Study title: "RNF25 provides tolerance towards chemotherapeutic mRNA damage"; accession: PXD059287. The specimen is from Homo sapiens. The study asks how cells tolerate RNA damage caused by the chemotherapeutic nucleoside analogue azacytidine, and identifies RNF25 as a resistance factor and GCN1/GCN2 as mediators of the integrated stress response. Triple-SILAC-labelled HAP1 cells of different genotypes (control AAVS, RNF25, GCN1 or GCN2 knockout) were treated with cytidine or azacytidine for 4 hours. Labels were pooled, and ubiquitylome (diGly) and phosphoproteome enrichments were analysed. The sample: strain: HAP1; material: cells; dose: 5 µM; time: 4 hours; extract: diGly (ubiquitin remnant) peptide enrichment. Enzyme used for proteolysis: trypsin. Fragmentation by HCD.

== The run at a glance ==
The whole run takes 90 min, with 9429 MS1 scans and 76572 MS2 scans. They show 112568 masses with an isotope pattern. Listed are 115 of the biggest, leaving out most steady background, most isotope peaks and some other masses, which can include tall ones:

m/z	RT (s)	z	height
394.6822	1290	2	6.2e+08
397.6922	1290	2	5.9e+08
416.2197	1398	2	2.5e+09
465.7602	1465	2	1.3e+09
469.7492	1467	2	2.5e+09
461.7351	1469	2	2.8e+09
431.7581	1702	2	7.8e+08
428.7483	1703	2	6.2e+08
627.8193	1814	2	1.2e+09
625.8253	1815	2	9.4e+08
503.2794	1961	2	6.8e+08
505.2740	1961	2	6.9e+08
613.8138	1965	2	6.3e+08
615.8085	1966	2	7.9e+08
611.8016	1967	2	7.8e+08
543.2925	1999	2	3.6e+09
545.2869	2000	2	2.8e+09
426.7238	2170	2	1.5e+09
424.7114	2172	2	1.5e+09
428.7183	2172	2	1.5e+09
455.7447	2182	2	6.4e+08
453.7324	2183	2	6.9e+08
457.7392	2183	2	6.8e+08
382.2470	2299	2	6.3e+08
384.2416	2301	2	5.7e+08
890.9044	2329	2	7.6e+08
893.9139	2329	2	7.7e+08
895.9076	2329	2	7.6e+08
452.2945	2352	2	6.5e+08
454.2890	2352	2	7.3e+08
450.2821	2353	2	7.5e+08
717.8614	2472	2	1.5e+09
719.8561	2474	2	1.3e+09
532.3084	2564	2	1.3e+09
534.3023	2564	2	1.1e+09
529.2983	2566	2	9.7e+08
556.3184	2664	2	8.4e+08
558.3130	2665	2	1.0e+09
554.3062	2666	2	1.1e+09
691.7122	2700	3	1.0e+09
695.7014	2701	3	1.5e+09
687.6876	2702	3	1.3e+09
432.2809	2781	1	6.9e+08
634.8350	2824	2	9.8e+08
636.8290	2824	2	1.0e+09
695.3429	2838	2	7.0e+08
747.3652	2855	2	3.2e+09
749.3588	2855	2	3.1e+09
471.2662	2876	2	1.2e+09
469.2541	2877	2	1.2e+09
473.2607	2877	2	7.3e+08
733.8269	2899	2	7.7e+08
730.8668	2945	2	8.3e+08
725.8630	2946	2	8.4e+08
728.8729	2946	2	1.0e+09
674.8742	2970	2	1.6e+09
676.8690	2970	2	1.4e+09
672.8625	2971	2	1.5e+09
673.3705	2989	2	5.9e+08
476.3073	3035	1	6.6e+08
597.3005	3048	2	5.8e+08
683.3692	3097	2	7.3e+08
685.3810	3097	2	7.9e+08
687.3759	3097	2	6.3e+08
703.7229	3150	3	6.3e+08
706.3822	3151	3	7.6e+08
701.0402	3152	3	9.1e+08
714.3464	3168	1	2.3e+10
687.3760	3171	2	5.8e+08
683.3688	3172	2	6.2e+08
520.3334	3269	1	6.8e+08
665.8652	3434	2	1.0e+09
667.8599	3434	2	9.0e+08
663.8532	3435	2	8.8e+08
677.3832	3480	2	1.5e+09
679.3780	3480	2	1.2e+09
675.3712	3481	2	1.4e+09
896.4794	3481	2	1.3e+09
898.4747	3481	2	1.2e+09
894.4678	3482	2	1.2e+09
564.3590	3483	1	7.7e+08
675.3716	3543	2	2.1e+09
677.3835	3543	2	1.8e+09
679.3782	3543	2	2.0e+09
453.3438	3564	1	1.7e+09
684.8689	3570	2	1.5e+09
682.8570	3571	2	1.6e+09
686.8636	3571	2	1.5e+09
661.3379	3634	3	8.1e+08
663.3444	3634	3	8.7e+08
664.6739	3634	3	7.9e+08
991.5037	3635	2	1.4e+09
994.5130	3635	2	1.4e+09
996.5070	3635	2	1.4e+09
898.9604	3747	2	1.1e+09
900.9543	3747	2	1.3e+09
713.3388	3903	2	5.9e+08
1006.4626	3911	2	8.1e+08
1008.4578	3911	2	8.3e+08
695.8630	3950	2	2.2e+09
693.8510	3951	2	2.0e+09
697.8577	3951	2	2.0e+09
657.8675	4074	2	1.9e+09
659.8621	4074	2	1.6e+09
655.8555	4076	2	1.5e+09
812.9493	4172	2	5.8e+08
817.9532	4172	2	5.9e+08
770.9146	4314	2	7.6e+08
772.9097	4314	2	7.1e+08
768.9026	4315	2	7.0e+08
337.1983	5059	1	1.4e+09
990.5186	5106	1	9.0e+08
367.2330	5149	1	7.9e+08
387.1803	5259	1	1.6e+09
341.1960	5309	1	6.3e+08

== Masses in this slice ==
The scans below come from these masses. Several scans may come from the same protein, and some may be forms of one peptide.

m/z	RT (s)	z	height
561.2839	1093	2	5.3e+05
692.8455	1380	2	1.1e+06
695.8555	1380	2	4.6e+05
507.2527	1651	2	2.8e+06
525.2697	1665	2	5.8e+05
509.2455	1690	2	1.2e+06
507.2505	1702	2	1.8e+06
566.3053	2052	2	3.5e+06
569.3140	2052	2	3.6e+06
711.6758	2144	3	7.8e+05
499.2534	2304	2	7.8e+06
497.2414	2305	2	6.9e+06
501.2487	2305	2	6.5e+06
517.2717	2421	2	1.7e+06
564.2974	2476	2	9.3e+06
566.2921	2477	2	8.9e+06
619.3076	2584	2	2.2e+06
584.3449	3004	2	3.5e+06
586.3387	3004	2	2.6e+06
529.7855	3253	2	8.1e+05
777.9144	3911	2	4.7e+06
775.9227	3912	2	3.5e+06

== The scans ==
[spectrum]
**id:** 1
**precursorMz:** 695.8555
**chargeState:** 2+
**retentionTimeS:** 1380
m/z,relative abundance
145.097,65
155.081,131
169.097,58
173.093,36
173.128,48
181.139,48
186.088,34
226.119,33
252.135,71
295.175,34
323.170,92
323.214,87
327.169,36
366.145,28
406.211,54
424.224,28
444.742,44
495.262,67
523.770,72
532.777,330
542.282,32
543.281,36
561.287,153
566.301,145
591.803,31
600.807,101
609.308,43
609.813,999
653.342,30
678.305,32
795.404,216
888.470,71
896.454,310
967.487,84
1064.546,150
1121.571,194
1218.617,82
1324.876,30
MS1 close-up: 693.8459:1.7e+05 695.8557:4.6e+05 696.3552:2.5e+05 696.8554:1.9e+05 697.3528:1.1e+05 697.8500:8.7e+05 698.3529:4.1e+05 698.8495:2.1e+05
ID: TAPGPATTQAGDAAR[Label:13C(6)] [very strong]
From: Synaptogyrin-3 (SYNGR3, O43761)
Peak labels: 145.097 -> a2; 155.081 -> b2-H2O; 169.097 -> int(AP); 173.093 -> b2; 181.139 -> y1; 226.119 -> int(APG); 252.135 -> b3-H2O; 323.170 -> int(APGP); 323.214 -> y3; 327.169 -> b4; 406.211 -> b5-H2O; 424.224 -> b5; 495.262 -> b6; 523.770 -> y11-H2O^2; 532.777 -> y11^2; 561.287 -> y12^2; 566.301 -> y6; 600.807 -> y13-H2O^2; 609.813 -> y13^2; 795.404 -> y8; 896.454 -> b10; 967.487 -> y10; 1064.546 -> y11; 1121.571 -> y12; 1218.617 -> y13

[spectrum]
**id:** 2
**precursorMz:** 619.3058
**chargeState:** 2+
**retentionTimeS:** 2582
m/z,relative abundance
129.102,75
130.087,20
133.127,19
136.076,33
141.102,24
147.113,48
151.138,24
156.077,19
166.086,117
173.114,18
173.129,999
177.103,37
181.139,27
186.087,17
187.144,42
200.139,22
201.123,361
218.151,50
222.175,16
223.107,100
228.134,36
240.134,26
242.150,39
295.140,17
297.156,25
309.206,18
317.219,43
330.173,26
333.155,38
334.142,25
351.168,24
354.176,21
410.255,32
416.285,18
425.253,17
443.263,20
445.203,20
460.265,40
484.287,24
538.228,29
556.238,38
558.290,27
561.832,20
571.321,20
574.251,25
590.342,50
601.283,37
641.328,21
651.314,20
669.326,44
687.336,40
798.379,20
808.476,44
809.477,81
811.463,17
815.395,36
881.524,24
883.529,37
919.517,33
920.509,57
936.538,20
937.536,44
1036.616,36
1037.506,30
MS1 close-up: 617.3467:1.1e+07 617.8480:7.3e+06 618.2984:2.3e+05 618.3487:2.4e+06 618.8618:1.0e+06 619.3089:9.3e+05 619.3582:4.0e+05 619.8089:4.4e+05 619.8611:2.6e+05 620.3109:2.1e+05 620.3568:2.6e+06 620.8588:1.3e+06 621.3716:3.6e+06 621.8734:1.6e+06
ID: TVEDSK[GG]LQGF [strong]
From: DNA polymerase epsilon subunit 2 (POLE2, P56282)
Peak labels: 166.086 -> y1; 173.129 -> a2; 186.087 -> int(QG); 201.123 -> b2; 223.107 -> y2; 242.150 -> int(LQ); 333.155 -> y3-H2O; 334.142 -> y3-NH3; 351.168 -> y3; 425.253 -> int(SK[GG]L-H2O); 443.263 -> int(SK[GG]L); 445.203 -> int(DSK[GG]); 484.287 -> int(K[GG]LQ); 558.290 -> int(DSK[GG]L); 571.321 -> int(SK[GG]LQ); 574.251 -> int(EDSK[GG]); 1037.506 -> y8

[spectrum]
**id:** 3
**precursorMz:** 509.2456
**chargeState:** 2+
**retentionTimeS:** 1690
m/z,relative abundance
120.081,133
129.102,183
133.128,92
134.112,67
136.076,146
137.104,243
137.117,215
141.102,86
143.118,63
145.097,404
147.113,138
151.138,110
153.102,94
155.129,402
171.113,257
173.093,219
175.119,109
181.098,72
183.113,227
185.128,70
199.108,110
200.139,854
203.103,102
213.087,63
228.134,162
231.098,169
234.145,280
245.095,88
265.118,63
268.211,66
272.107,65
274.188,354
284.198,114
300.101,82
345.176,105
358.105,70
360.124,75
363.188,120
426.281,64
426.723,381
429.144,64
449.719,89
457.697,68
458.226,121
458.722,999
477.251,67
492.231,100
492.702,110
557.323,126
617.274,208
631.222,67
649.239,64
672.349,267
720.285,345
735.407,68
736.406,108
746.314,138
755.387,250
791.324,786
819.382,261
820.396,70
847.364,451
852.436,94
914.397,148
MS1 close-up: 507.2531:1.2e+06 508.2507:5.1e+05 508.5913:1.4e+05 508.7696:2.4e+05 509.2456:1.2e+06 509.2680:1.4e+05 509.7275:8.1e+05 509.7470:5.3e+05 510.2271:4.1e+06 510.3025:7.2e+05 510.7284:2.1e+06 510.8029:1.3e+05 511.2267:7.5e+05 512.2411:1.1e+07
ID: TPM[Oxidation]DMGTIK[Label:13C(6)15N(2)] [very strong]
From: Bromodomain-containing protein 4 (BRD4, O60885)
Peak labels: 137.117 -> y1-H2O; 155.129 -> y1; 171.113 -> a2; 181.098 -> b2-H2O; 199.108 -> b2; 268.211 -> y2; 360.124 -> int(PM[Oxidation]D); 426.281 -> y4; 426.723 -> y8-CH4SO^2; 449.719 -> y8-H2O^2; 458.722 -> y8^2; 557.323 -> y5; 631.222 -> b6-H2O; 649.239 -> b6; 672.349 -> y6; 755.387 -> y7-CH4SO; 819.382 -> y7; 852.436 -> y8-CH4SO

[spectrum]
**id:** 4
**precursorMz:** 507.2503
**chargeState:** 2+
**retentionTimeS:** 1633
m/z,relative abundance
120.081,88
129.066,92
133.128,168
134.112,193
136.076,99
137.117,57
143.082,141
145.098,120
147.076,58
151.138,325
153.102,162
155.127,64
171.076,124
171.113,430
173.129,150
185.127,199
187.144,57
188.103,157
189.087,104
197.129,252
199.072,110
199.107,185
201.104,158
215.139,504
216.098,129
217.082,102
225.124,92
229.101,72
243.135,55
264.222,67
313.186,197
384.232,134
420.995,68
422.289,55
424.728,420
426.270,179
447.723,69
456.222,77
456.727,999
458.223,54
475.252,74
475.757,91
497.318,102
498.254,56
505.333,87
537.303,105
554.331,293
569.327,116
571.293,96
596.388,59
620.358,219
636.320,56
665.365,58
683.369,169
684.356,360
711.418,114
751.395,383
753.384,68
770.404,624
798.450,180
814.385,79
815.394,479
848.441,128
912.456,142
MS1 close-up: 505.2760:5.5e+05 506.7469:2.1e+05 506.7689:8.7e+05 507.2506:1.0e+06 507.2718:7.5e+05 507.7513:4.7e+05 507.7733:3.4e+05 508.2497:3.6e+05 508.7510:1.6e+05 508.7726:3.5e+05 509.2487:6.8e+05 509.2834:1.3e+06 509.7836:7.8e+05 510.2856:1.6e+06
Compared with scan 3, this peptide measures about 3.99 Da lighter. Shared peaks include that scan's b2. Shifted by that mass, divided by the ion's charge: that scan's y1 to 151.138, y2 to 264.222, y4 to 422.289, y7 to 815.394, y8^2 to 456.727.
ID: TPMDM[Oxidation]GTIK[Label:2H(4)] [very strong]
From: Bromodomain-containing protein 4 (BRD4, O60885)
Peak labels: 133.128 -> y1-H2O; 134.112 -> y1-NH3; 151.138 -> y1; 171.113 -> a2; 199.107 -> b2; 264.222 -> y2; 422.289 -> y4; 424.728 -> y8-CH4SO^2; 447.723 -> y8-H2O^2; 456.727 -> y8^2; 475.252 -> prec-CH4SO^2; 569.327 -> y5; 620.358 -> y6-CH4SO; 684.356 -> y6; 751.395 -> y7-CH4SO; 815.394 -> y7; 912.456 -> y8

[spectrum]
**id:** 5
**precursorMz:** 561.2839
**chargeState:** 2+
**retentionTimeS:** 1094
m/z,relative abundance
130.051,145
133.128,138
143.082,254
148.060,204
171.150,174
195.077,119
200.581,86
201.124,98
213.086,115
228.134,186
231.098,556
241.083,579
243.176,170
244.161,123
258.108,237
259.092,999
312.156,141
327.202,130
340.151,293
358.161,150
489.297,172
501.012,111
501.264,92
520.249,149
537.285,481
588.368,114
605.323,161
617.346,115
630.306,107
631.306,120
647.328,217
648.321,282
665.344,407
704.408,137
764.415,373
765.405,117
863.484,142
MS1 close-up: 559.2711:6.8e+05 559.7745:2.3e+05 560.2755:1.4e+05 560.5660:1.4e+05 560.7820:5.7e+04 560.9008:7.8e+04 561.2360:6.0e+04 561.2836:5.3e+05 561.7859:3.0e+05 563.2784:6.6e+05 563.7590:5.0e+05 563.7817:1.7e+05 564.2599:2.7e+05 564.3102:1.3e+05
ID: EEVVQK[Label:2H(4)]EQE [very strong]
From: Eukaryotic translation initiation factor 4H (EIF4H, Q15056)
Peak labels: 130.051 -> y1-H2O; 148.060 -> y1; 228.134 -> int(VQ); 231.098 -> a2; 241.083 -> b2-H2O; 258.108 -> y2-H2O; 259.092 -> b2; 327.202 -> int(VVQ); 340.151 -> b3-H2O; 358.161 -> b3; 489.297 -> int(VQK[Label:2H(4)]E); 520.249 -> y4-NH3; 537.285 -> y4; 647.328 -> y5-H2O; 648.321 -> y5-NH3; 665.344 -> y5; 764.415 -> y6; 863.484 -> y7

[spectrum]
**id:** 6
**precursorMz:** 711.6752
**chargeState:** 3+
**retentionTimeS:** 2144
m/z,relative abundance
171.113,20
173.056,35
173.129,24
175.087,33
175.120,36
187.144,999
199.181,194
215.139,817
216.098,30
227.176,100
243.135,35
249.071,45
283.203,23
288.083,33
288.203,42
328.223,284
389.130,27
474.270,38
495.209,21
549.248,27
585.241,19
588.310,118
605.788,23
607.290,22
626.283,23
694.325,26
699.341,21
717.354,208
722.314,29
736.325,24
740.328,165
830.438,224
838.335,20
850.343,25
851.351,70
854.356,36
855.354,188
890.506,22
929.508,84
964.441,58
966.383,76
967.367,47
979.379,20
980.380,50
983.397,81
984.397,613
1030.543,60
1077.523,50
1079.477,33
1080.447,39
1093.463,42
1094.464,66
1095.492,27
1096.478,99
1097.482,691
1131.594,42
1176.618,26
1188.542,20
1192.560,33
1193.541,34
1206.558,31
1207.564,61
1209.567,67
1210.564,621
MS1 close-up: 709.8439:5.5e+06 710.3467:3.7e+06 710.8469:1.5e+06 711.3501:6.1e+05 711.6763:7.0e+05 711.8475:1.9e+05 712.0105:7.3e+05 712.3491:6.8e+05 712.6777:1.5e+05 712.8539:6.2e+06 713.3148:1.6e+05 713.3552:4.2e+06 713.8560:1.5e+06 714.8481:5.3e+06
ID: GDDTDQQK[GG]TTVIENGEIR [very strong]
From: Homeobox protein DLX-6 (DLX6, P56179)
Peak labels: 173.056 -> b2; 175.120 -> y1; 288.083 -> b3; 288.203 -> y2; 389.130 -> b4; 474.270 -> y4; 588.310 -> y5; 699.341 -> y6-H2O; 717.354 -> y6; 830.438 -> y7; 929.508 -> y8; 984.397 -> b8-H2O; 1030.543 -> y9; 1131.594 -> y10

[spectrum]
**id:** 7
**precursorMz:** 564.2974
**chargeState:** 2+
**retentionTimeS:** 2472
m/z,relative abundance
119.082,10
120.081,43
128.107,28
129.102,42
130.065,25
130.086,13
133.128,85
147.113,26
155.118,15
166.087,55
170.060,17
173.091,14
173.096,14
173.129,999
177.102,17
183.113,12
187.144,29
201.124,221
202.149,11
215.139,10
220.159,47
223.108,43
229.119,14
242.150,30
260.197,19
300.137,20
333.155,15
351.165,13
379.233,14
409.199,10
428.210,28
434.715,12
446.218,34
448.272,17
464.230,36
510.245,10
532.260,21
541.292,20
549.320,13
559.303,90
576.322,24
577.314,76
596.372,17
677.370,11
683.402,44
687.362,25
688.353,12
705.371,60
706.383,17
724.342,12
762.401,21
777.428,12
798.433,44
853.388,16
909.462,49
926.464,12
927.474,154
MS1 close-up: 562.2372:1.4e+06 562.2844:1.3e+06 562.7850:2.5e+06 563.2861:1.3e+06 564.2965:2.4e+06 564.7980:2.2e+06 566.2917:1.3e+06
Compared with scan 2, the neutral mass is about 110.02 Da lighter. Recurring here: that scan's b2, y1, y2 and y3. Shifted by that mass: scan 2's y8 to 927.474.
ID: TVEDSK[Label:2H(4)]LQGF [very strong]
From: DNA polymerase epsilon subunit 2 (POLE2, P56282)
Peak labels: 120.081 -> imm. F; 166.087 -> y1; 173.129 -> a2; 183.113 -> b2-H2O; 201.124 -> b2; 202.149 -> int(SK[Label:2H(4)]-H2O); 220.159 -> int(SK[Label:2H(4)]); 223.108 -> y2; 229.119 -> int(VE); 242.150 -> int(LQ); 333.155 -> y3-H2O; 351.165 -> y3; 448.272 -> int(DSK[Label:2H(4)]L); 464.230 -> int(EDSK[Label:2H(4)]); 596.372 -> y5; 683.402 -> y6; 777.428 -> b7; 798.433 -> y7; 909.462 -> y8-H2O; 927.474 -> y8

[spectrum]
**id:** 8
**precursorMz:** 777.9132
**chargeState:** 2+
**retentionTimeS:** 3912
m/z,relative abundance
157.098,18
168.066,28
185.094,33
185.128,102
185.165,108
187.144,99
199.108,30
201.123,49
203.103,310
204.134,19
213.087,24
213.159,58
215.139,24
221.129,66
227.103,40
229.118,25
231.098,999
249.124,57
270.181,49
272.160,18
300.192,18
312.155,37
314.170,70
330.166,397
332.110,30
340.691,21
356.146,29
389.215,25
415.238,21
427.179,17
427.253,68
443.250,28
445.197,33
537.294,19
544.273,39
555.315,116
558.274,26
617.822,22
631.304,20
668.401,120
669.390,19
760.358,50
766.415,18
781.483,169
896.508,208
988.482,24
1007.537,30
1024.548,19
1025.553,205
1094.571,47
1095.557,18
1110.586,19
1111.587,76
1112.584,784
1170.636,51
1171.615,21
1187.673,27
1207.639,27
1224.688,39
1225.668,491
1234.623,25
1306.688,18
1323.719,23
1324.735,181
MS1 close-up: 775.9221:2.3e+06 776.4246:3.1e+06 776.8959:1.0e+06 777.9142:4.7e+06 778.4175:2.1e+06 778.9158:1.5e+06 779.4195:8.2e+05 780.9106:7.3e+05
ID: TEVLSEDLLQIER[Label:13C(6)15N(4)] [very strong]
From: Rho GTPase-activating protein 17 (ARHGAP17, Q68EM7)
Peak labels: 185.128 -> y1; 185.165 -> int(VL-CO); 201.123 -> int(LS); 203.103 -> a2; 213.087 -> b2-H2O; 213.159 -> int(VL); 229.118 -> int(EV); 231.098 -> b2; 300.192 -> int(VLS); 312.155 -> b3-H2O; 314.170 -> y2; 330.166 -> b3; 332.110 -> int(SED); 427.253 -> y3; 443.250 -> b4; 445.197 -> int(LSED); 555.315 -> y4; 668.401 -> y5; 781.483 -> y6; 896.508 -> y7; 1007.537 -> y8-H2O; 1025.553 -> y8; 1094.571 -> y9-H2O; 1095.557 -> y9-NH3; 1112.584 -> y9; 1225.668 -> y10; 1324.735 -> y11

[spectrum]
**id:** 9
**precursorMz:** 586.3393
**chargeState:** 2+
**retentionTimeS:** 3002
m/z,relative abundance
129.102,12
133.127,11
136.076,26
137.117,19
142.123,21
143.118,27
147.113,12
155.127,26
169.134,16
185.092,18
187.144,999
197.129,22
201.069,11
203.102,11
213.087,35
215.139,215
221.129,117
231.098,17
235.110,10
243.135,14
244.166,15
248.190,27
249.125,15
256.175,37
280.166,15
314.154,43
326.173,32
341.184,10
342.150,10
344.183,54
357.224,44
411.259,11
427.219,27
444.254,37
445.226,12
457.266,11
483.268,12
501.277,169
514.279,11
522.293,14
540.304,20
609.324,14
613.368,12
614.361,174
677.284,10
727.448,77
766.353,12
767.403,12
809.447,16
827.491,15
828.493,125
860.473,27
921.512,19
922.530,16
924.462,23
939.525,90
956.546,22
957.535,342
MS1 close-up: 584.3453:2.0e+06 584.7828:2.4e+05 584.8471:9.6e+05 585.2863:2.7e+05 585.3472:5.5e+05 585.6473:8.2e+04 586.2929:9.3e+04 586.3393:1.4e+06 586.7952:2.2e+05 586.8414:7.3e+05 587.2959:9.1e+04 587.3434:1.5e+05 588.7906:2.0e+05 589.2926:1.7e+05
ID: TIETLLGSTTK[Label:13C(6)15N(2)] [very strong]
From: DNA polymerase epsilon subunit 2 (POLE2, P56282)
Peak labels: 137.117 -> y1-H2O; 155.127 -> y1; 185.092 -> int(TT-H2O); 187.144 -> a2; 197.129 -> b2-H2O; 203.102 -> int(TT); 213.087 -> int(ET-H2O); 215.139 -> b2; 231.098 -> int(ET); 243.135 -> int(IE); 256.175 -> y2; 326.173 -> b3-H2O; 344.183 -> b3; 357.224 -> y3; 427.219 -> b4-H2O; 444.254 -> y4; 445.226 -> b4; 457.266 -> int(IETL); 483.268 -> y5-H2O; 501.277 -> y5; 540.304 -> b5-H2O; 614.361 -> y6; 727.448 -> y7; 828.493 -> y8; 939.525 -> y9-H2O; 957.535 -> y9

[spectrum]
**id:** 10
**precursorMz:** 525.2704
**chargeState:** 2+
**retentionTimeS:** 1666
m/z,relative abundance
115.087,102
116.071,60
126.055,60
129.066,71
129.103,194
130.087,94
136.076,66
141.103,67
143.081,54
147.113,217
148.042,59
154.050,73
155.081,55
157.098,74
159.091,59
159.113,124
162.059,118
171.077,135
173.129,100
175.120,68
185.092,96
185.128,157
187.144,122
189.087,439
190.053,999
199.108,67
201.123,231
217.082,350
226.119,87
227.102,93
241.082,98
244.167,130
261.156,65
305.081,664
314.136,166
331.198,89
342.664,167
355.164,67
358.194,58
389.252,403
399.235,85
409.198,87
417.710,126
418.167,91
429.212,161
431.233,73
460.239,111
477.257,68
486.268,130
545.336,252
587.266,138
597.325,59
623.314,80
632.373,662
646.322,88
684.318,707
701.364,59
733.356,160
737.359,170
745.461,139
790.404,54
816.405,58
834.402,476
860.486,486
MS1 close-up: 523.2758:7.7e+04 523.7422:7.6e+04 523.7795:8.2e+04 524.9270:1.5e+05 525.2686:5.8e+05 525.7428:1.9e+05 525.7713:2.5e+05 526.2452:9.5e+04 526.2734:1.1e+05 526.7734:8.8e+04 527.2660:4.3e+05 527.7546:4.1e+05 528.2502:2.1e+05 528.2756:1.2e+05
ID: [Acetyl]-M[Oxidation]DLSGVK[GG]K [very strong]
From: RNA-binding protein with serine-rich domain 1 (RNPS1, Q15287)
Peak labels: 129.103 -> y1-H2O; 130.087 -> y1-NH3; 147.113 -> y1; 162.059 -> a1; 190.053 -> b1; 241.082 -> b2-CH4SO; 305.081 -> b2; 389.252 -> y2; 399.235 -> int(GVK[GG]); 418.167 -> b3; 486.268 -> int(SGVK[GG]); 545.336 -> y4; 632.373 -> y5; 745.461 -> y6; 860.486 -> y7
Probably co-isolated: SETSWESPK (2+), giving 217.082 -> b2; 244.167 -> y2; 331.198 -> y3; 460.239 -> y4; 646.322 -> y5; 733.356 -> y6; 834.402 -> y7

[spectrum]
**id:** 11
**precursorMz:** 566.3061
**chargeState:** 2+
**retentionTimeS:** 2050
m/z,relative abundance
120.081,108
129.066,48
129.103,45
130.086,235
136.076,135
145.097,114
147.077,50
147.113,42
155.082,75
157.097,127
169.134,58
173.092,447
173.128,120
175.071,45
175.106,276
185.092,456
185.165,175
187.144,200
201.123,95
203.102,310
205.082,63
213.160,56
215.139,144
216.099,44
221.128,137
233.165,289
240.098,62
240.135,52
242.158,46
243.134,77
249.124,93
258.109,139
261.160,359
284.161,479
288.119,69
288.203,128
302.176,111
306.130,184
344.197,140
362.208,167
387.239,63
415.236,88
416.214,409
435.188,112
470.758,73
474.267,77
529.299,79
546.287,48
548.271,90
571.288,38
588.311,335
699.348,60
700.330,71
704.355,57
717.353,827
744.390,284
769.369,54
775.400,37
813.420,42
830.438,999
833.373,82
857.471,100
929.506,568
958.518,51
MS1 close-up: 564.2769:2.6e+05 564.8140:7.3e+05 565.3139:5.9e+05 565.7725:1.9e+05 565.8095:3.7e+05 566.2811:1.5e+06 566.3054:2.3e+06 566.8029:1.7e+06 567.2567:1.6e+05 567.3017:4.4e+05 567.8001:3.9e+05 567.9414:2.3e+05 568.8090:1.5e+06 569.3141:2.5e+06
Against scan 6, the neutral mass is about 1001.41 Da lighter. The peaks in common include that scan's y2, y4, y5, y6, y7 and y8.
ID: TTVIENGEIR [very strong]
From: Homeobox protein DLX-6 (DLX6, P56179)
Peak labels: 173.128 -> int(TV-CO); 175.106 -> a2; 185.092 -> b2-H2O; 185.165 -> int(VI-CO); 201.123 -> int(TV); 203.102 -> b2; 213.160 -> int(VI); 215.139 -> int(IE-CO); 243.134 -> int(IE); 284.161 -> b3-H2O; 288.203 -> y2; 474.267 -> y4; 571.288 -> y5-NH3; 588.311 -> y5; 699.348 -> y6-H2O; 700.330 -> y6-NH3; 717.353 -> y6; 830.438 -> y7; 929.506 -> y8

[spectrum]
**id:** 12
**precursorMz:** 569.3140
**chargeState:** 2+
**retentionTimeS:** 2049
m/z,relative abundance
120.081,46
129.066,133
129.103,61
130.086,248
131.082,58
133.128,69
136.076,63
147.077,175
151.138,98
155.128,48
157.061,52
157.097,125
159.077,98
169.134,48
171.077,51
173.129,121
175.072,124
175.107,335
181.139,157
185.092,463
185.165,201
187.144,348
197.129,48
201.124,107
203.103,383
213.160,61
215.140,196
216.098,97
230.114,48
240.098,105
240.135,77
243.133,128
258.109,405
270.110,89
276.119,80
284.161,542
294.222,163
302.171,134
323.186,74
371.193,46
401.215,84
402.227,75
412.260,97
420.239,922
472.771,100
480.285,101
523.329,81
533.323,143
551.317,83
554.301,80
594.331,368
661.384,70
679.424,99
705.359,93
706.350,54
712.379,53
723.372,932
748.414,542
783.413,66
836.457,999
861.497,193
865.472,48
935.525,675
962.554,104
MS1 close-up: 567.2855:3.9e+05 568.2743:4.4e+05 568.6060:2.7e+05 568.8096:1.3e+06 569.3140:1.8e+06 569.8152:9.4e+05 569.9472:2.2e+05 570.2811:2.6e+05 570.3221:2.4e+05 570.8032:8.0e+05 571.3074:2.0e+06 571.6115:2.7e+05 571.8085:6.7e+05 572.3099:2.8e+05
Against scan 11, this peptide measures about 6.02 Da heavier. Shared peaks include that scan's b2. Moved by the same mass: that scan's y2 to 294.222, y4 to 480.285, y5 to 594.331, y6 to 723.372, y7 to 836.457.
ID: TTVIENGEIR[Label:13C(6)] [very strong]
From: Homeobox protein DLX-6 (DLX6, P56179)
Peak labels: 173.129 -> int(TV-CO); 175.107 -> a2; 181.139 -> y1; 185.092 -> b2-H2O; 185.165 -> int(VI-CO); 201.124 -> int(TV); 203.103 -> b2; 213.160 -> int(VI); 215.140 -> int(IE-CO); 243.133 -> int(IE); 284.161 -> b3-H2O; 294.222 -> y2; 302.171 -> b3; 480.285 -> y4; 594.331 -> y5; 705.359 -> y6-H2O; 706.350 -> y6-NH3; 723.372 -> y6; 836.457 -> y7; 935.525 -> y8

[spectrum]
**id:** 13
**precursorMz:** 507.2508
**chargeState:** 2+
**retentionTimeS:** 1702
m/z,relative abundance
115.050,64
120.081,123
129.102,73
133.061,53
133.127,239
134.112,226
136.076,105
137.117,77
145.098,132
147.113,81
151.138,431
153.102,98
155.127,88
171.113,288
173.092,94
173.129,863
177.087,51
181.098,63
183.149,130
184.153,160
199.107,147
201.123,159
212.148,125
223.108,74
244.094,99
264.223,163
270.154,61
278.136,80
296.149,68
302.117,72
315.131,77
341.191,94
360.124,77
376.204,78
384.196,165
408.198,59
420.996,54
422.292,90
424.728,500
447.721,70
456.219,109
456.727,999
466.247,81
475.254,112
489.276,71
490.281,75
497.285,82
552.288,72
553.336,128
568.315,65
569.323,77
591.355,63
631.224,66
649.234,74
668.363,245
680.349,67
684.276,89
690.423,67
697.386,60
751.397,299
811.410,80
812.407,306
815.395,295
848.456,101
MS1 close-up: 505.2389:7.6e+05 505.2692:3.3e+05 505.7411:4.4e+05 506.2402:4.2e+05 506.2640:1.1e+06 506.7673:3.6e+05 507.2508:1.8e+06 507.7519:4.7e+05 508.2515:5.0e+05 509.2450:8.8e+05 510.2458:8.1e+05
Same precursor as scan 4. A modification may sit on another residue here, which would move the fragments between the two sites. Recurring here: scan 4's b2, y1, y2, y4, y7 and y8^2.
ID: TPM[Oxidation]DMGTIK[Label:2H(4)] [very strong]
From: Bromodomain-containing protein 4 (BRD4, O60885)
Peak labels: 133.127 -> y1-H2O; 134.112 -> y1-NH3; 151.138 -> y1; 171.113 -> a2; 181.098 -> b2-H2O; 199.107 -> b2; 264.223 -> y2; 360.124 -> int(PM[Oxidation]D); 376.204 -> y7-CH4SO^2; 408.198 -> y7^2; 422.292 -> y4; 424.728 -> y8-CH4SO^2; 447.721 -> y8-H2O^2; 456.727 -> y8^2; 475.254 -> prec-CH4SO^2; 553.336 -> y5; 631.224 -> b6-H2O; 649.234 -> b6; 668.363 -> y6; 751.397 -> y7-CH4SO; 815.395 -> y7; 848.456 -> y8-CH4SO

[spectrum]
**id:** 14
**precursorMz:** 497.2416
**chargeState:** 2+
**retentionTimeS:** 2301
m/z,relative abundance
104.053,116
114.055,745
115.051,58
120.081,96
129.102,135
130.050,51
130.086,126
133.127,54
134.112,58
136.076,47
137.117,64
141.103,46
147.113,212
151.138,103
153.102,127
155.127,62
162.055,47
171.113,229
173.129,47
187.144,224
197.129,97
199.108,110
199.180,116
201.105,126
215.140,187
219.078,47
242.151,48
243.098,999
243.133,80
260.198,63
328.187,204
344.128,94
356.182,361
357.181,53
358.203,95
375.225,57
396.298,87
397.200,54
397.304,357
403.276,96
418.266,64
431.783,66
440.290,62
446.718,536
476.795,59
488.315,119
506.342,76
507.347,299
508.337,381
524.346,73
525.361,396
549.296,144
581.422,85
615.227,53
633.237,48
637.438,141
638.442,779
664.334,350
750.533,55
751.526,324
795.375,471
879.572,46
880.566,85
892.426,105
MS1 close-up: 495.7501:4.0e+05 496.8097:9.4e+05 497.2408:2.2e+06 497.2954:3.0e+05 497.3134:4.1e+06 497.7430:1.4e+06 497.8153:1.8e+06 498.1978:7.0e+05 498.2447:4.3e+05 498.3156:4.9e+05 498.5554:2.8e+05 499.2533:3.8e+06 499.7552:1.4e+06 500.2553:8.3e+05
Against scan 4, the neutral mass is about 20.02 Da lighter. The peaks in common include that scan's b2. Moved by the same mass, divided by the ion's charge: that scan's y6 to 664.334, y7 to 795.375, y8 to 892.426, y8^2 to 446.718.
ID: TPMDMGTIK [very strong]
From: Bromodomain-containing protein 4 (BRD4, O60885)
Peak labels: 104.053 -> imm. M; 129.102 -> y1-H2O; 130.086 -> y1-NH3; 147.113 -> y1; 171.113 -> a2; 199.108 -> b2; 260.198 -> y2; 344.128 -> int(PMD); 418.266 -> y4; 446.718 -> y8^2; 615.227 -> b6-H2O; 633.237 -> b6; 664.334 -> y6; 795.375 -> y7; 892.426 -> y8

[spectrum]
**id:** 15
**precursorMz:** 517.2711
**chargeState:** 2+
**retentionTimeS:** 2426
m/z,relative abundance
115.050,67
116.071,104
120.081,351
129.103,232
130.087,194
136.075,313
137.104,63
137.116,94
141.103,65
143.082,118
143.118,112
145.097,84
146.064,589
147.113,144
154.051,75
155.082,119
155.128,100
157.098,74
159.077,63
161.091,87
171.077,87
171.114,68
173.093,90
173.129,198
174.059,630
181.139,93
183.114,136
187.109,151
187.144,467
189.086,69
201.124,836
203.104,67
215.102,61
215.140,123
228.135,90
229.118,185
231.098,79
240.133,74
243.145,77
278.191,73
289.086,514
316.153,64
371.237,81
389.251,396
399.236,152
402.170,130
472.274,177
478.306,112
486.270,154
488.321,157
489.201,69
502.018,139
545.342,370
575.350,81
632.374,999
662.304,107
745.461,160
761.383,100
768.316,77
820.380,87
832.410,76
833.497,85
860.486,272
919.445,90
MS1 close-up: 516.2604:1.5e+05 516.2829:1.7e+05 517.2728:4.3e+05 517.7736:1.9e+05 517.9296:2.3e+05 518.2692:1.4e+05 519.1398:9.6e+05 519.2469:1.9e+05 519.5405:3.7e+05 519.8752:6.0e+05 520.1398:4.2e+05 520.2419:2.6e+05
Against scan 10, the neutral mass is about 16.00 Da lighter. Recurring here: that scan's y1, y2, y4, y5, y6 and y7. Moved by the same mass: scan 10's b1 to 174.059, b2 to 289.086, b3 to 402.170.
ID: [Acetyl]-MDLSGVK[GG]K [very strong]
From: RNA-binding protein with serine-rich domain 1 (RNPS1, Q15287)
Peak labels: 129.103 -> y1-H2O; 130.087 -> y1-NH3; 146.064 -> a1; 147.113 -> y1; 157.098 -> int(GV); 173.129 -> int(LS-CO); 174.059 -> b1; 183.114 -> int(LS-H2O); 201.124 -> int(LS); 229.118 -> int(DL); 289.086 -> b2; 316.153 -> int(DLS); 389.251 -> y2; 399.236 -> int(GVK[GG]); 402.170 -> b3; 486.270 -> int(SGVK[GG]); 488.321 -> y3; 489.201 -> b4; 545.342 -> y4; 632.374 -> y5; 745.461 -> y6; 860.486 -> y7

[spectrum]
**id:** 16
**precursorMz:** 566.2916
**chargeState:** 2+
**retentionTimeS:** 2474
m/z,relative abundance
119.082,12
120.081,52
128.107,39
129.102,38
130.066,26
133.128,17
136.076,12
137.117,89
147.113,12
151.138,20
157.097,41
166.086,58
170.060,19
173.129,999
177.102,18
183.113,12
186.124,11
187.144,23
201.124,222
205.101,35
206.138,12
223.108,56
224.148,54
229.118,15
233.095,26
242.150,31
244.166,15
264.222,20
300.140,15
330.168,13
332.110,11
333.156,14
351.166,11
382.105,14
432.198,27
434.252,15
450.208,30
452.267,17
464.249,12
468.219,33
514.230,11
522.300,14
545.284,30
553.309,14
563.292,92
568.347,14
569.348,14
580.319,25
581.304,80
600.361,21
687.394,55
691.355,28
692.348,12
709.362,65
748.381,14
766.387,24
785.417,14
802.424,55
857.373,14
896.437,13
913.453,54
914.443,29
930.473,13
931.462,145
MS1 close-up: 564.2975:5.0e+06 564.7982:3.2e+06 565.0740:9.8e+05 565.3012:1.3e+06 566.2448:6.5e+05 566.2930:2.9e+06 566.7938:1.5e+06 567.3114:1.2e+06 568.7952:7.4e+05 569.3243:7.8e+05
Compared with scan 7, the neutral mass is about 3.99 Da heavier. The peaks in common include that scan's b2, y1, y2 and y3. Moved by the same mass: scan 7's y5 to 600.361, y6 to 687.394, y7 to 802.424, y8 to 931.462.
ID: TVEDSK[Label:13C(6)15N(2)]LQGF [very strong]
From: DNA polymerase epsilon subunit 2 (POLE2, P56282)
Peak labels: 120.081 -> imm. F; 166.086 -> y1; 173.129 -> a2; 183.113 -> b2-H2O; 201.124 -> b2; 206.138 -> int(SK[Label:13C(6)15N(2)]-H2O); 223.108 -> y2; 224.148 -> int(SK[Label:13C(6)15N(2)]); 229.118 -> int(VE); 242.150 -> int(LQ); 330.168 -> b3; 332.110 -> int(EDS); 333.156 -> y3-H2O; 351.166 -> y3; 464.249 -> y4; 468.219 -> int(EDSK[Label:13C(6)15N(2)]); 600.361 -> y5; 687.394 -> y6; 802.424 -> y7; 913.453 -> y8-H2O; 914.443 -> y8-NH3; 931.462 -> y8

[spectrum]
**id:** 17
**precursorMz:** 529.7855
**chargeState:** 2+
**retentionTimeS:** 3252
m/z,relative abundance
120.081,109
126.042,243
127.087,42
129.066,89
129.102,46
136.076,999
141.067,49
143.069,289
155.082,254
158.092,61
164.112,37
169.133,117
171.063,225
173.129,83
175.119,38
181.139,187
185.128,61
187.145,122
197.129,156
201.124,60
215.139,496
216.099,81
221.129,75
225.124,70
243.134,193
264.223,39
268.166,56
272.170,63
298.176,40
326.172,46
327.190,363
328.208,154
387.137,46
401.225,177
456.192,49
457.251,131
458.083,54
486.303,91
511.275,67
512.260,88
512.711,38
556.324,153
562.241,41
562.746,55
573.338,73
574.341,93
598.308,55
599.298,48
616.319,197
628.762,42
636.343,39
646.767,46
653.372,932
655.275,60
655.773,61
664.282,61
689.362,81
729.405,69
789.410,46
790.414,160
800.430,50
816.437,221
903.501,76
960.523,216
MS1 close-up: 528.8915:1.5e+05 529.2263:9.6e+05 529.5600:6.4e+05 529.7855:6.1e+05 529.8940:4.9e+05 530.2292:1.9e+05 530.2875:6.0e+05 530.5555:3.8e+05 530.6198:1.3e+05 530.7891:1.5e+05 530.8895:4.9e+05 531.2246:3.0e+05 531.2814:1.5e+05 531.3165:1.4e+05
ID: ELYPVEFR[Label:13C(6)] [very strong]
From: Sigma intracellular receptor 2 (TMEM97, Q5BJF2)
Peak labels: 120.081 -> imm. F; 136.076 -> imm. Y; 164.112 -> y1-NH3; 169.133 -> int(PV-CO); 181.139 -> y1; 197.129 -> int(PV); 215.139 -> a2; 225.124 -> b2-H2O; 243.134 -> b2; 326.172 -> int(PVE); 327.190 -> y5^2; 328.208 -> y2; 457.251 -> y3; 556.324 -> y4; 636.343 -> y5-NH3; 653.372 -> y5; 816.437 -> y6

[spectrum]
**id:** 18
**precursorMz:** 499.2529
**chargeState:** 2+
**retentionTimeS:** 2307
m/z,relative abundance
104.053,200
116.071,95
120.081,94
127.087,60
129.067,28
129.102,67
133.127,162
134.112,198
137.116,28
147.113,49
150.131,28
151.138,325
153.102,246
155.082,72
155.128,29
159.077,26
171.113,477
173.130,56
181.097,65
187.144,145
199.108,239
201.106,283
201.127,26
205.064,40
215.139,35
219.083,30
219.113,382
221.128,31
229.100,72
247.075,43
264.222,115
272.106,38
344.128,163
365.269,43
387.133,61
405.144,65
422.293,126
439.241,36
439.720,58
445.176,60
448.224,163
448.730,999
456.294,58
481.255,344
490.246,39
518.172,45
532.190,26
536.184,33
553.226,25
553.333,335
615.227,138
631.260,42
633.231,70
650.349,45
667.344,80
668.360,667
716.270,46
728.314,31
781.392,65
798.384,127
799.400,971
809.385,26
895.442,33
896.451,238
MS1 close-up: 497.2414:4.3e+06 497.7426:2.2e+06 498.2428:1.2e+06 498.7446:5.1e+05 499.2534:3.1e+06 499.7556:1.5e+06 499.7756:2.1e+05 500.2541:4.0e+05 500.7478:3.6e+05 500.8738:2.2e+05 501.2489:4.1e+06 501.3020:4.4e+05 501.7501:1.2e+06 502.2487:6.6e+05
Relative to scan 14, this peptide measures about 4.02 Da heavier. Recurring here: that scan's b2 and b6. Moved by the same mass: scan 14's y1 to 151.138, y2 to 264.222, y4 to 422.293, y6 to 668.360, y7 to 799.400.
ID: TPMDMGTIK[Label:2H(4)] [very strong]
From: Bromodomain-containing protein 4 (BRD4, O60885)
Peak labels: 104.053 -> imm. M; 133.127 -> y1-H2O; 134.112 -> y1-NH3; 151.138 -> y1; 159.077 -> int(GT); 171.113 -> a2; 181.097 -> b2-H2O; 187.144 -> int(TI-CO); 199.108 -> b2; 201.106 -> int(PM-CO); 215.139 -> int(TI); 229.100 -> int(PM); 247.075 -> int(MD); 264.222 -> y2; 344.128 -> int(PMD); 365.269 -> y3; 405.144 -> int(DMGT); 422.293 -> y4; 439.720 -> y8-H2O^2; 445.176 -> b4; 448.730 -> y8^2; 490.246 -> prec-H2O^2; 532.190 -> int(PMDMG); 553.333 -> y5; 615.227 -> b6-H2O; 633.231 -> b6; 650.349 -> y6-H2O; 668.360 -> y6; 716.270 -> b7-H2O; 781.392 -> y7-H2O; 799.400 -> y7; 896.451 -> y8

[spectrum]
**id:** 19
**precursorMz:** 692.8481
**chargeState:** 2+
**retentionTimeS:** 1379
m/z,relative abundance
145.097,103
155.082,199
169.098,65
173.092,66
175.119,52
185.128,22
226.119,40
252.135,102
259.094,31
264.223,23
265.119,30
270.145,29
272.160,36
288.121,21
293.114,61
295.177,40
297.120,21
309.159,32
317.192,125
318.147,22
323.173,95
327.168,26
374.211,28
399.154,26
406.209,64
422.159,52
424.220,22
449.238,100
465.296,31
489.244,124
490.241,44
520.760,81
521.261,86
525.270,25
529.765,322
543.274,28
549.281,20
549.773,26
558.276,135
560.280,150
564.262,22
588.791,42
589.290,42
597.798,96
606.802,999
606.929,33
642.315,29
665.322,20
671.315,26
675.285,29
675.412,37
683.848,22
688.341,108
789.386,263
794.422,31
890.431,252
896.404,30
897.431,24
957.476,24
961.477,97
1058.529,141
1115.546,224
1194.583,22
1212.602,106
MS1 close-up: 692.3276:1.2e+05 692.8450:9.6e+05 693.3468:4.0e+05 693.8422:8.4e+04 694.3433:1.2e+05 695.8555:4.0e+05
Relative to scan 1, this peptide measures about 6.01 Da lighter. The peaks in common include that scan's b2, b4 and b5. Moved by the same mass: that scan's y1 to 175.119, y3 to 317.192, y6 to 560.280, y8 to 789.386, y10 to 961.477.
ID: TAPGPATTQAGDAAR [very strong]
From: Synaptogyrin-3 (SYNGR3, O43761)
Peak labels: 145.097 -> a2; 155.082 -> b2-H2O; 169.098 -> int(AP); 173.092 -> b2; 175.119 -> y1; 226.119 -> int(APG); 252.135 -> b3-H2O; 270.145 -> b3; 309.159 -> b4-H2O; 317.192 -> y3; 323.173 -> int(APGP); 327.168 -> b4; 406.209 -> b5-H2O; 424.220 -> b5; 489.244 -> y5; 520.760 -> y11-H2O^2; 521.261 -> y11-H2O^2+i; 525.270 -> int(PGPATT); 529.765 -> y11^2; 558.276 -> y12^2; 560.280 -> y6; 597.798 -> y13-H2O^2; 606.802 -> y13^2; 642.315 -> y14^2; 671.315 -> y7-NH3; 683.848 -> prec-H2O^2; 688.341 -> y7; 789.386 -> y8; 890.431 -> y9; 961.477 -> y10; 1058.529 -> y11; 1115.546 -> y12; 1194.583 -> y13-H2O; 1212.602 -> y13

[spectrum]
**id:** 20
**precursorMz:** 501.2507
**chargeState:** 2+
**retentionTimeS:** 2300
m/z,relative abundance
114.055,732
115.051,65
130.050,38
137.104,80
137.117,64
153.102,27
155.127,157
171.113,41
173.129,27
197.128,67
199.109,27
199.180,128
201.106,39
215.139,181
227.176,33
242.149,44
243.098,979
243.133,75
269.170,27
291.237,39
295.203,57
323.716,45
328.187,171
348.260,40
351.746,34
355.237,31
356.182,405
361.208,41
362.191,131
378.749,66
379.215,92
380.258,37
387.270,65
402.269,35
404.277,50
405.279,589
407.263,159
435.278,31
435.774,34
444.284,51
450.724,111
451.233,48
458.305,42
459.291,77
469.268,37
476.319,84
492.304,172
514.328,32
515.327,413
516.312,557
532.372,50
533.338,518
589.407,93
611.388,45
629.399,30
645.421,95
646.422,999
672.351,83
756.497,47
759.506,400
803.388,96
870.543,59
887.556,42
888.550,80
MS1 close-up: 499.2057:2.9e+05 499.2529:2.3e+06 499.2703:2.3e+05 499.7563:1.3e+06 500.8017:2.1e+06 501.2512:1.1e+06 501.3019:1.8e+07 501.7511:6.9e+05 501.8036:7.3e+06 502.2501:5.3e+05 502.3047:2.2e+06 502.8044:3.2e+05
ID: TPMDMGTIK[Label:13C(6)15N(2)] [weak]
From: Bromodomain-containing protein 4 (BRD4, O60885), if the peptide is right
Peak labels: 137.117 -> y1-H2O; 155.127 -> y1; 171.113 -> a2; 199.109 -> b2; 450.724 -> y8^2; 672.351 -> y6; 803.388 -> y7

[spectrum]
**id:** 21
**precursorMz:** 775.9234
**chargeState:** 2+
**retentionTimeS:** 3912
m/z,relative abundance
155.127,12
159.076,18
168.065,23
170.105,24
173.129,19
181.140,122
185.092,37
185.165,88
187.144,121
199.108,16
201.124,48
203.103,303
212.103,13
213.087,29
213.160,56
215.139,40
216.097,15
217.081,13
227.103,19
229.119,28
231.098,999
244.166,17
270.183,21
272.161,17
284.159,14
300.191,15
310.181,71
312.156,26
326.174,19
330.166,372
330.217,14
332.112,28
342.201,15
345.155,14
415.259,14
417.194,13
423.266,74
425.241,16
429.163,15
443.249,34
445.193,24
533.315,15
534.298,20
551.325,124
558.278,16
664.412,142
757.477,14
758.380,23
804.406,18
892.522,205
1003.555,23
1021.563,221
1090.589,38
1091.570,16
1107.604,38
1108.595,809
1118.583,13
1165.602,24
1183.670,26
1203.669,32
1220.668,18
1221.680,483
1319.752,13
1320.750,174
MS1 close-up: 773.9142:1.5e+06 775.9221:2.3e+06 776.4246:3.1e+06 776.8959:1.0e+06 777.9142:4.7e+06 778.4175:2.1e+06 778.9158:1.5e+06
Compared with scan 8, the neutral mass is about 3.98 Da lighter. Shared peaks include scan 8's b2, b3 and b4. Moved by the same mass: scan 8's y2 to 310.181, y3 to 423.266, y4 to 551.325, y5 to 664.412, y7 to 892.522.
ID: TEVLSEDLLQIER[Label:13C(6)] [very strong]
From: Rho GTPase-activating protein 17 (ARHGAP17, Q68EM7)
Peak labels: 173.129 -> int(LS-CO); 181.140 -> y1; 185.165 -> int(VL-CO); 201.124 -> int(LS); 203.103 -> a2; 213.087 -> b2-H2O; 213.160 -> int(VL); 217.081 -> int(SE); 229.119 -> int(EV); 231.098 -> b2; 300.191 -> int(VLS); 310.181 -> y2; 312.156 -> b3-H2O; 330.166 -> b3; 332.112 -> int(SED); 342.201 -> int(EVL); 415.259 -> a4; 423.266 -> y3; 425.241 -> b4-H2O; 443.249 -> b4; 445.193 -> int(LSED); 533.315 -> y4-H2O; 534.298 -> y4-NH3; 551.325 -> y4; 664.412 -> y5; 892.522 -> y7; 1003.555 -> y8-H2O; 1021.563 -> y8; 1090.589 -> y9-H2O; 1091.570 -> y9-NH3; 1108.595 -> y9; 1203.669 -> y10-H2O; 1221.680 -> y10; 1320.750 -> y11

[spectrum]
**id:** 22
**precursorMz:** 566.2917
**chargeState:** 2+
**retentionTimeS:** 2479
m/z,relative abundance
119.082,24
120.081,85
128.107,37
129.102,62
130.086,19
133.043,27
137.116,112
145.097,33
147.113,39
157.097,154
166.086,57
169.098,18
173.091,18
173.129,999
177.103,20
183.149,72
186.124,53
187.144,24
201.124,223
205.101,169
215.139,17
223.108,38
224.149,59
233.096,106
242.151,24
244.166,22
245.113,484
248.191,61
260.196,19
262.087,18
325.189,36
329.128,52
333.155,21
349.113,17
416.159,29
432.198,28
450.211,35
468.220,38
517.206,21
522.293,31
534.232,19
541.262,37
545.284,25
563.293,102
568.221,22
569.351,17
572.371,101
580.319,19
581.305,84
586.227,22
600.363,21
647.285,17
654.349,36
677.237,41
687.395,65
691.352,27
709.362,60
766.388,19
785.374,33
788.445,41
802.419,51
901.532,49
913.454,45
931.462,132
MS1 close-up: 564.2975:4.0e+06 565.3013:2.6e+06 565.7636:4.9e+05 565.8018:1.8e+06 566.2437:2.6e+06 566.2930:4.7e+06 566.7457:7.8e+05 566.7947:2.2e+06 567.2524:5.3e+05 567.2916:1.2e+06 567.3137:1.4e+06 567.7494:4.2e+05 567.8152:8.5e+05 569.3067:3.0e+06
Same precursor as scan 16 and at about the same time. Recurring here: that scan's b2, y1, y2, y5, y6, y7 and y8.
ID: TVEDSK[Label:13C(6)15N(2)]LQGF [very strong]
From: DNA polymerase epsilon subunit 2 (POLE2, P56282)
Peak labels: 120.081 -> imm. F; 166.086 -> y1; 173.129 -> a2; 201.124 -> b2; 223.108 -> y2; 333.155 -> y3-H2O; 468.220 -> int(EDSK[Label:13C(6)15N(2)]); 600.363 -> y5; 687.395 -> y6; 802.419 -> y7; 913.454 -> y8-H2O; 931.462 -> y8

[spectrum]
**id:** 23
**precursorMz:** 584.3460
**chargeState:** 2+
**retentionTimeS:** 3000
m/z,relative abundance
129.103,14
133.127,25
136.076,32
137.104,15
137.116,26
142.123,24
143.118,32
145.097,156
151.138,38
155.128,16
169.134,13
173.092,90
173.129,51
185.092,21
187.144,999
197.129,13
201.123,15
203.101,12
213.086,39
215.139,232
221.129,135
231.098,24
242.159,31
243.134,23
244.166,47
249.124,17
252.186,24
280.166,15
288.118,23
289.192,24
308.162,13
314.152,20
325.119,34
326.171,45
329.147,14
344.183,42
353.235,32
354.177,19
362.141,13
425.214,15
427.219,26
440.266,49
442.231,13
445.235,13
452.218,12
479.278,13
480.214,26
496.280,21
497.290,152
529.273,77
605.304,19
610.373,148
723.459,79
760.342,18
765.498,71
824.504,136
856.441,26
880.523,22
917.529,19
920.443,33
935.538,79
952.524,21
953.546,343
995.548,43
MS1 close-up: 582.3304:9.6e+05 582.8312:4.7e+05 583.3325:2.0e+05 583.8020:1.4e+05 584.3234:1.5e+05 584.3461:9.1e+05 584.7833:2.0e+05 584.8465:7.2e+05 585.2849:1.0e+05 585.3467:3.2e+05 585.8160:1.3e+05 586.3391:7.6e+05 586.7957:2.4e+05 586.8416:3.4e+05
Compared with scan 9, the neutral mass is about 3.99 Da lighter. Shared peaks include that scan's b2, b3 and b4. Shifted by that mass: that scan's y1 to 151.138, y2 to 252.186, y3 to 353.235, y4 to 440.266, y5 to 497.290.
ID: TIETLLGSTTK[Label:2H(4)] [very strong]
From: DNA polymerase epsilon subunit 2 (POLE2, P56282)
Peak labels: 133.127 -> y1-H2O; 151.138 -> y1; 185.092 -> int(TT-H2O); 187.144 -> a2; 197.129 -> b2-H2O; 203.101 -> int(TT); 213.086 -> int(ET-H2O); 215.139 -> b2; 231.098 -> int(ET); 243.134 -> int(IE); 252.186 -> y2; 326.171 -> b3-H2O; 344.183 -> b3; 353.235 -> y3; 427.219 -> b4-H2O; 440.266 -> y4; 445.235 -> b4; 479.278 -> y5-H2O; 497.290 -> y5; 610.373 -> y6; 723.459 -> y7; 824.504 -> y8; 935.538 -> y9-H2O; 953.546 -> y9

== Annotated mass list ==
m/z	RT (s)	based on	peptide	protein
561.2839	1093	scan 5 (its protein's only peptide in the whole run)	EEVVQK[Label:2H(4)]EQE	EIF4H (rests on one peptide)
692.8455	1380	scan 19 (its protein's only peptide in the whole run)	TAPGPATTQAGDAAR	SYNGR3 (rests on one peptide)
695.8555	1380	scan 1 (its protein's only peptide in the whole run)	TAPGPATTQAGDAAR[Label:13C(6)]	SYNGR3 (rests on one peptide)
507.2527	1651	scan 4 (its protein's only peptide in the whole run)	TPMDM[Oxidation]GTIK[Label:2H(4)]	BRD4 (rests on one peptide)
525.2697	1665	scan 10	[Acetyl]-M[Oxidation]DLSGVK[GG]K	RNPS1
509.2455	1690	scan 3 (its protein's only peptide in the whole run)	TPM[Oxidation]DMGTIK[Label:13C(6)15N(2)]	BRD4 (rests on one peptide)
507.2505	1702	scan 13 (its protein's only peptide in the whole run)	TPM[Oxidation]DMGTIK[Label:2H(4)]	BRD4 (rests on one peptide)
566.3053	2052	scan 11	TTVIENGEIR	DLX6
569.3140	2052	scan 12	TTVIENGEIR[Label:13C(6)]	DLX6
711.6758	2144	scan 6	GDDTDQQK[GG]TTVIENGEIR	DLX6
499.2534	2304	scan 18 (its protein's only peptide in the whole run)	TPMDMGTIK[Label:2H(4)]	BRD4 (rests on one peptide)
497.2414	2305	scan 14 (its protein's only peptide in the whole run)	TPMDMGTIK	BRD4 (rests on one peptide)
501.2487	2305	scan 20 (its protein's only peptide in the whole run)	TPMDMGTIK[Label:13C(6)15N(2)] (only a guess)	BRD4, if the peptide is right (rests on one peptide)
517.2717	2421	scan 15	[Acetyl]-MDLSGVK[GG]K	RNPS1
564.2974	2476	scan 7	TVEDSK[Label:2H(4)]LQGF	POLE2
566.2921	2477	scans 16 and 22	TVEDSK[Label:13C(6)15N(2)]LQGF	POLE2
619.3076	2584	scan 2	TVEDSK[GG]LQGF	POLE2
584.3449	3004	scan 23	TIETLLGSTTK[Label:2H(4)]	POLE2
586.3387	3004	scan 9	TIETLLGSTTK[Label:13C(6)15N(2)]	POLE2
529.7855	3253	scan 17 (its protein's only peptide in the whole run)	ELYPVEFR[Label:13C(6)]	TMEM97 (rests on one peptide)
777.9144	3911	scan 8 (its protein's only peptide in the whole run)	TEVLSEDLLQIER[Label:13C(6)15N(4)]	ARHGAP17 (rests on one peptide)
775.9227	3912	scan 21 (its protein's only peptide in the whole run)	TEVLSEDLLQIER[Label:13C(6)]	ARHGAP17 (rests on one peptide)

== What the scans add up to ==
- Scans 2, 7, 9, 16, 22 and 23: 2 peptides of DNA polymerase epsilon subunit 2 (POLE2, P56282). These scans cover residues 167-177 and 518-527 of its 527 residues.
- Scans 6, 11 and 12: 2 peptides of Homeobox protein DLX-6 (DLX6, P56179). These scans cover residues 24-41 of its 175 residues.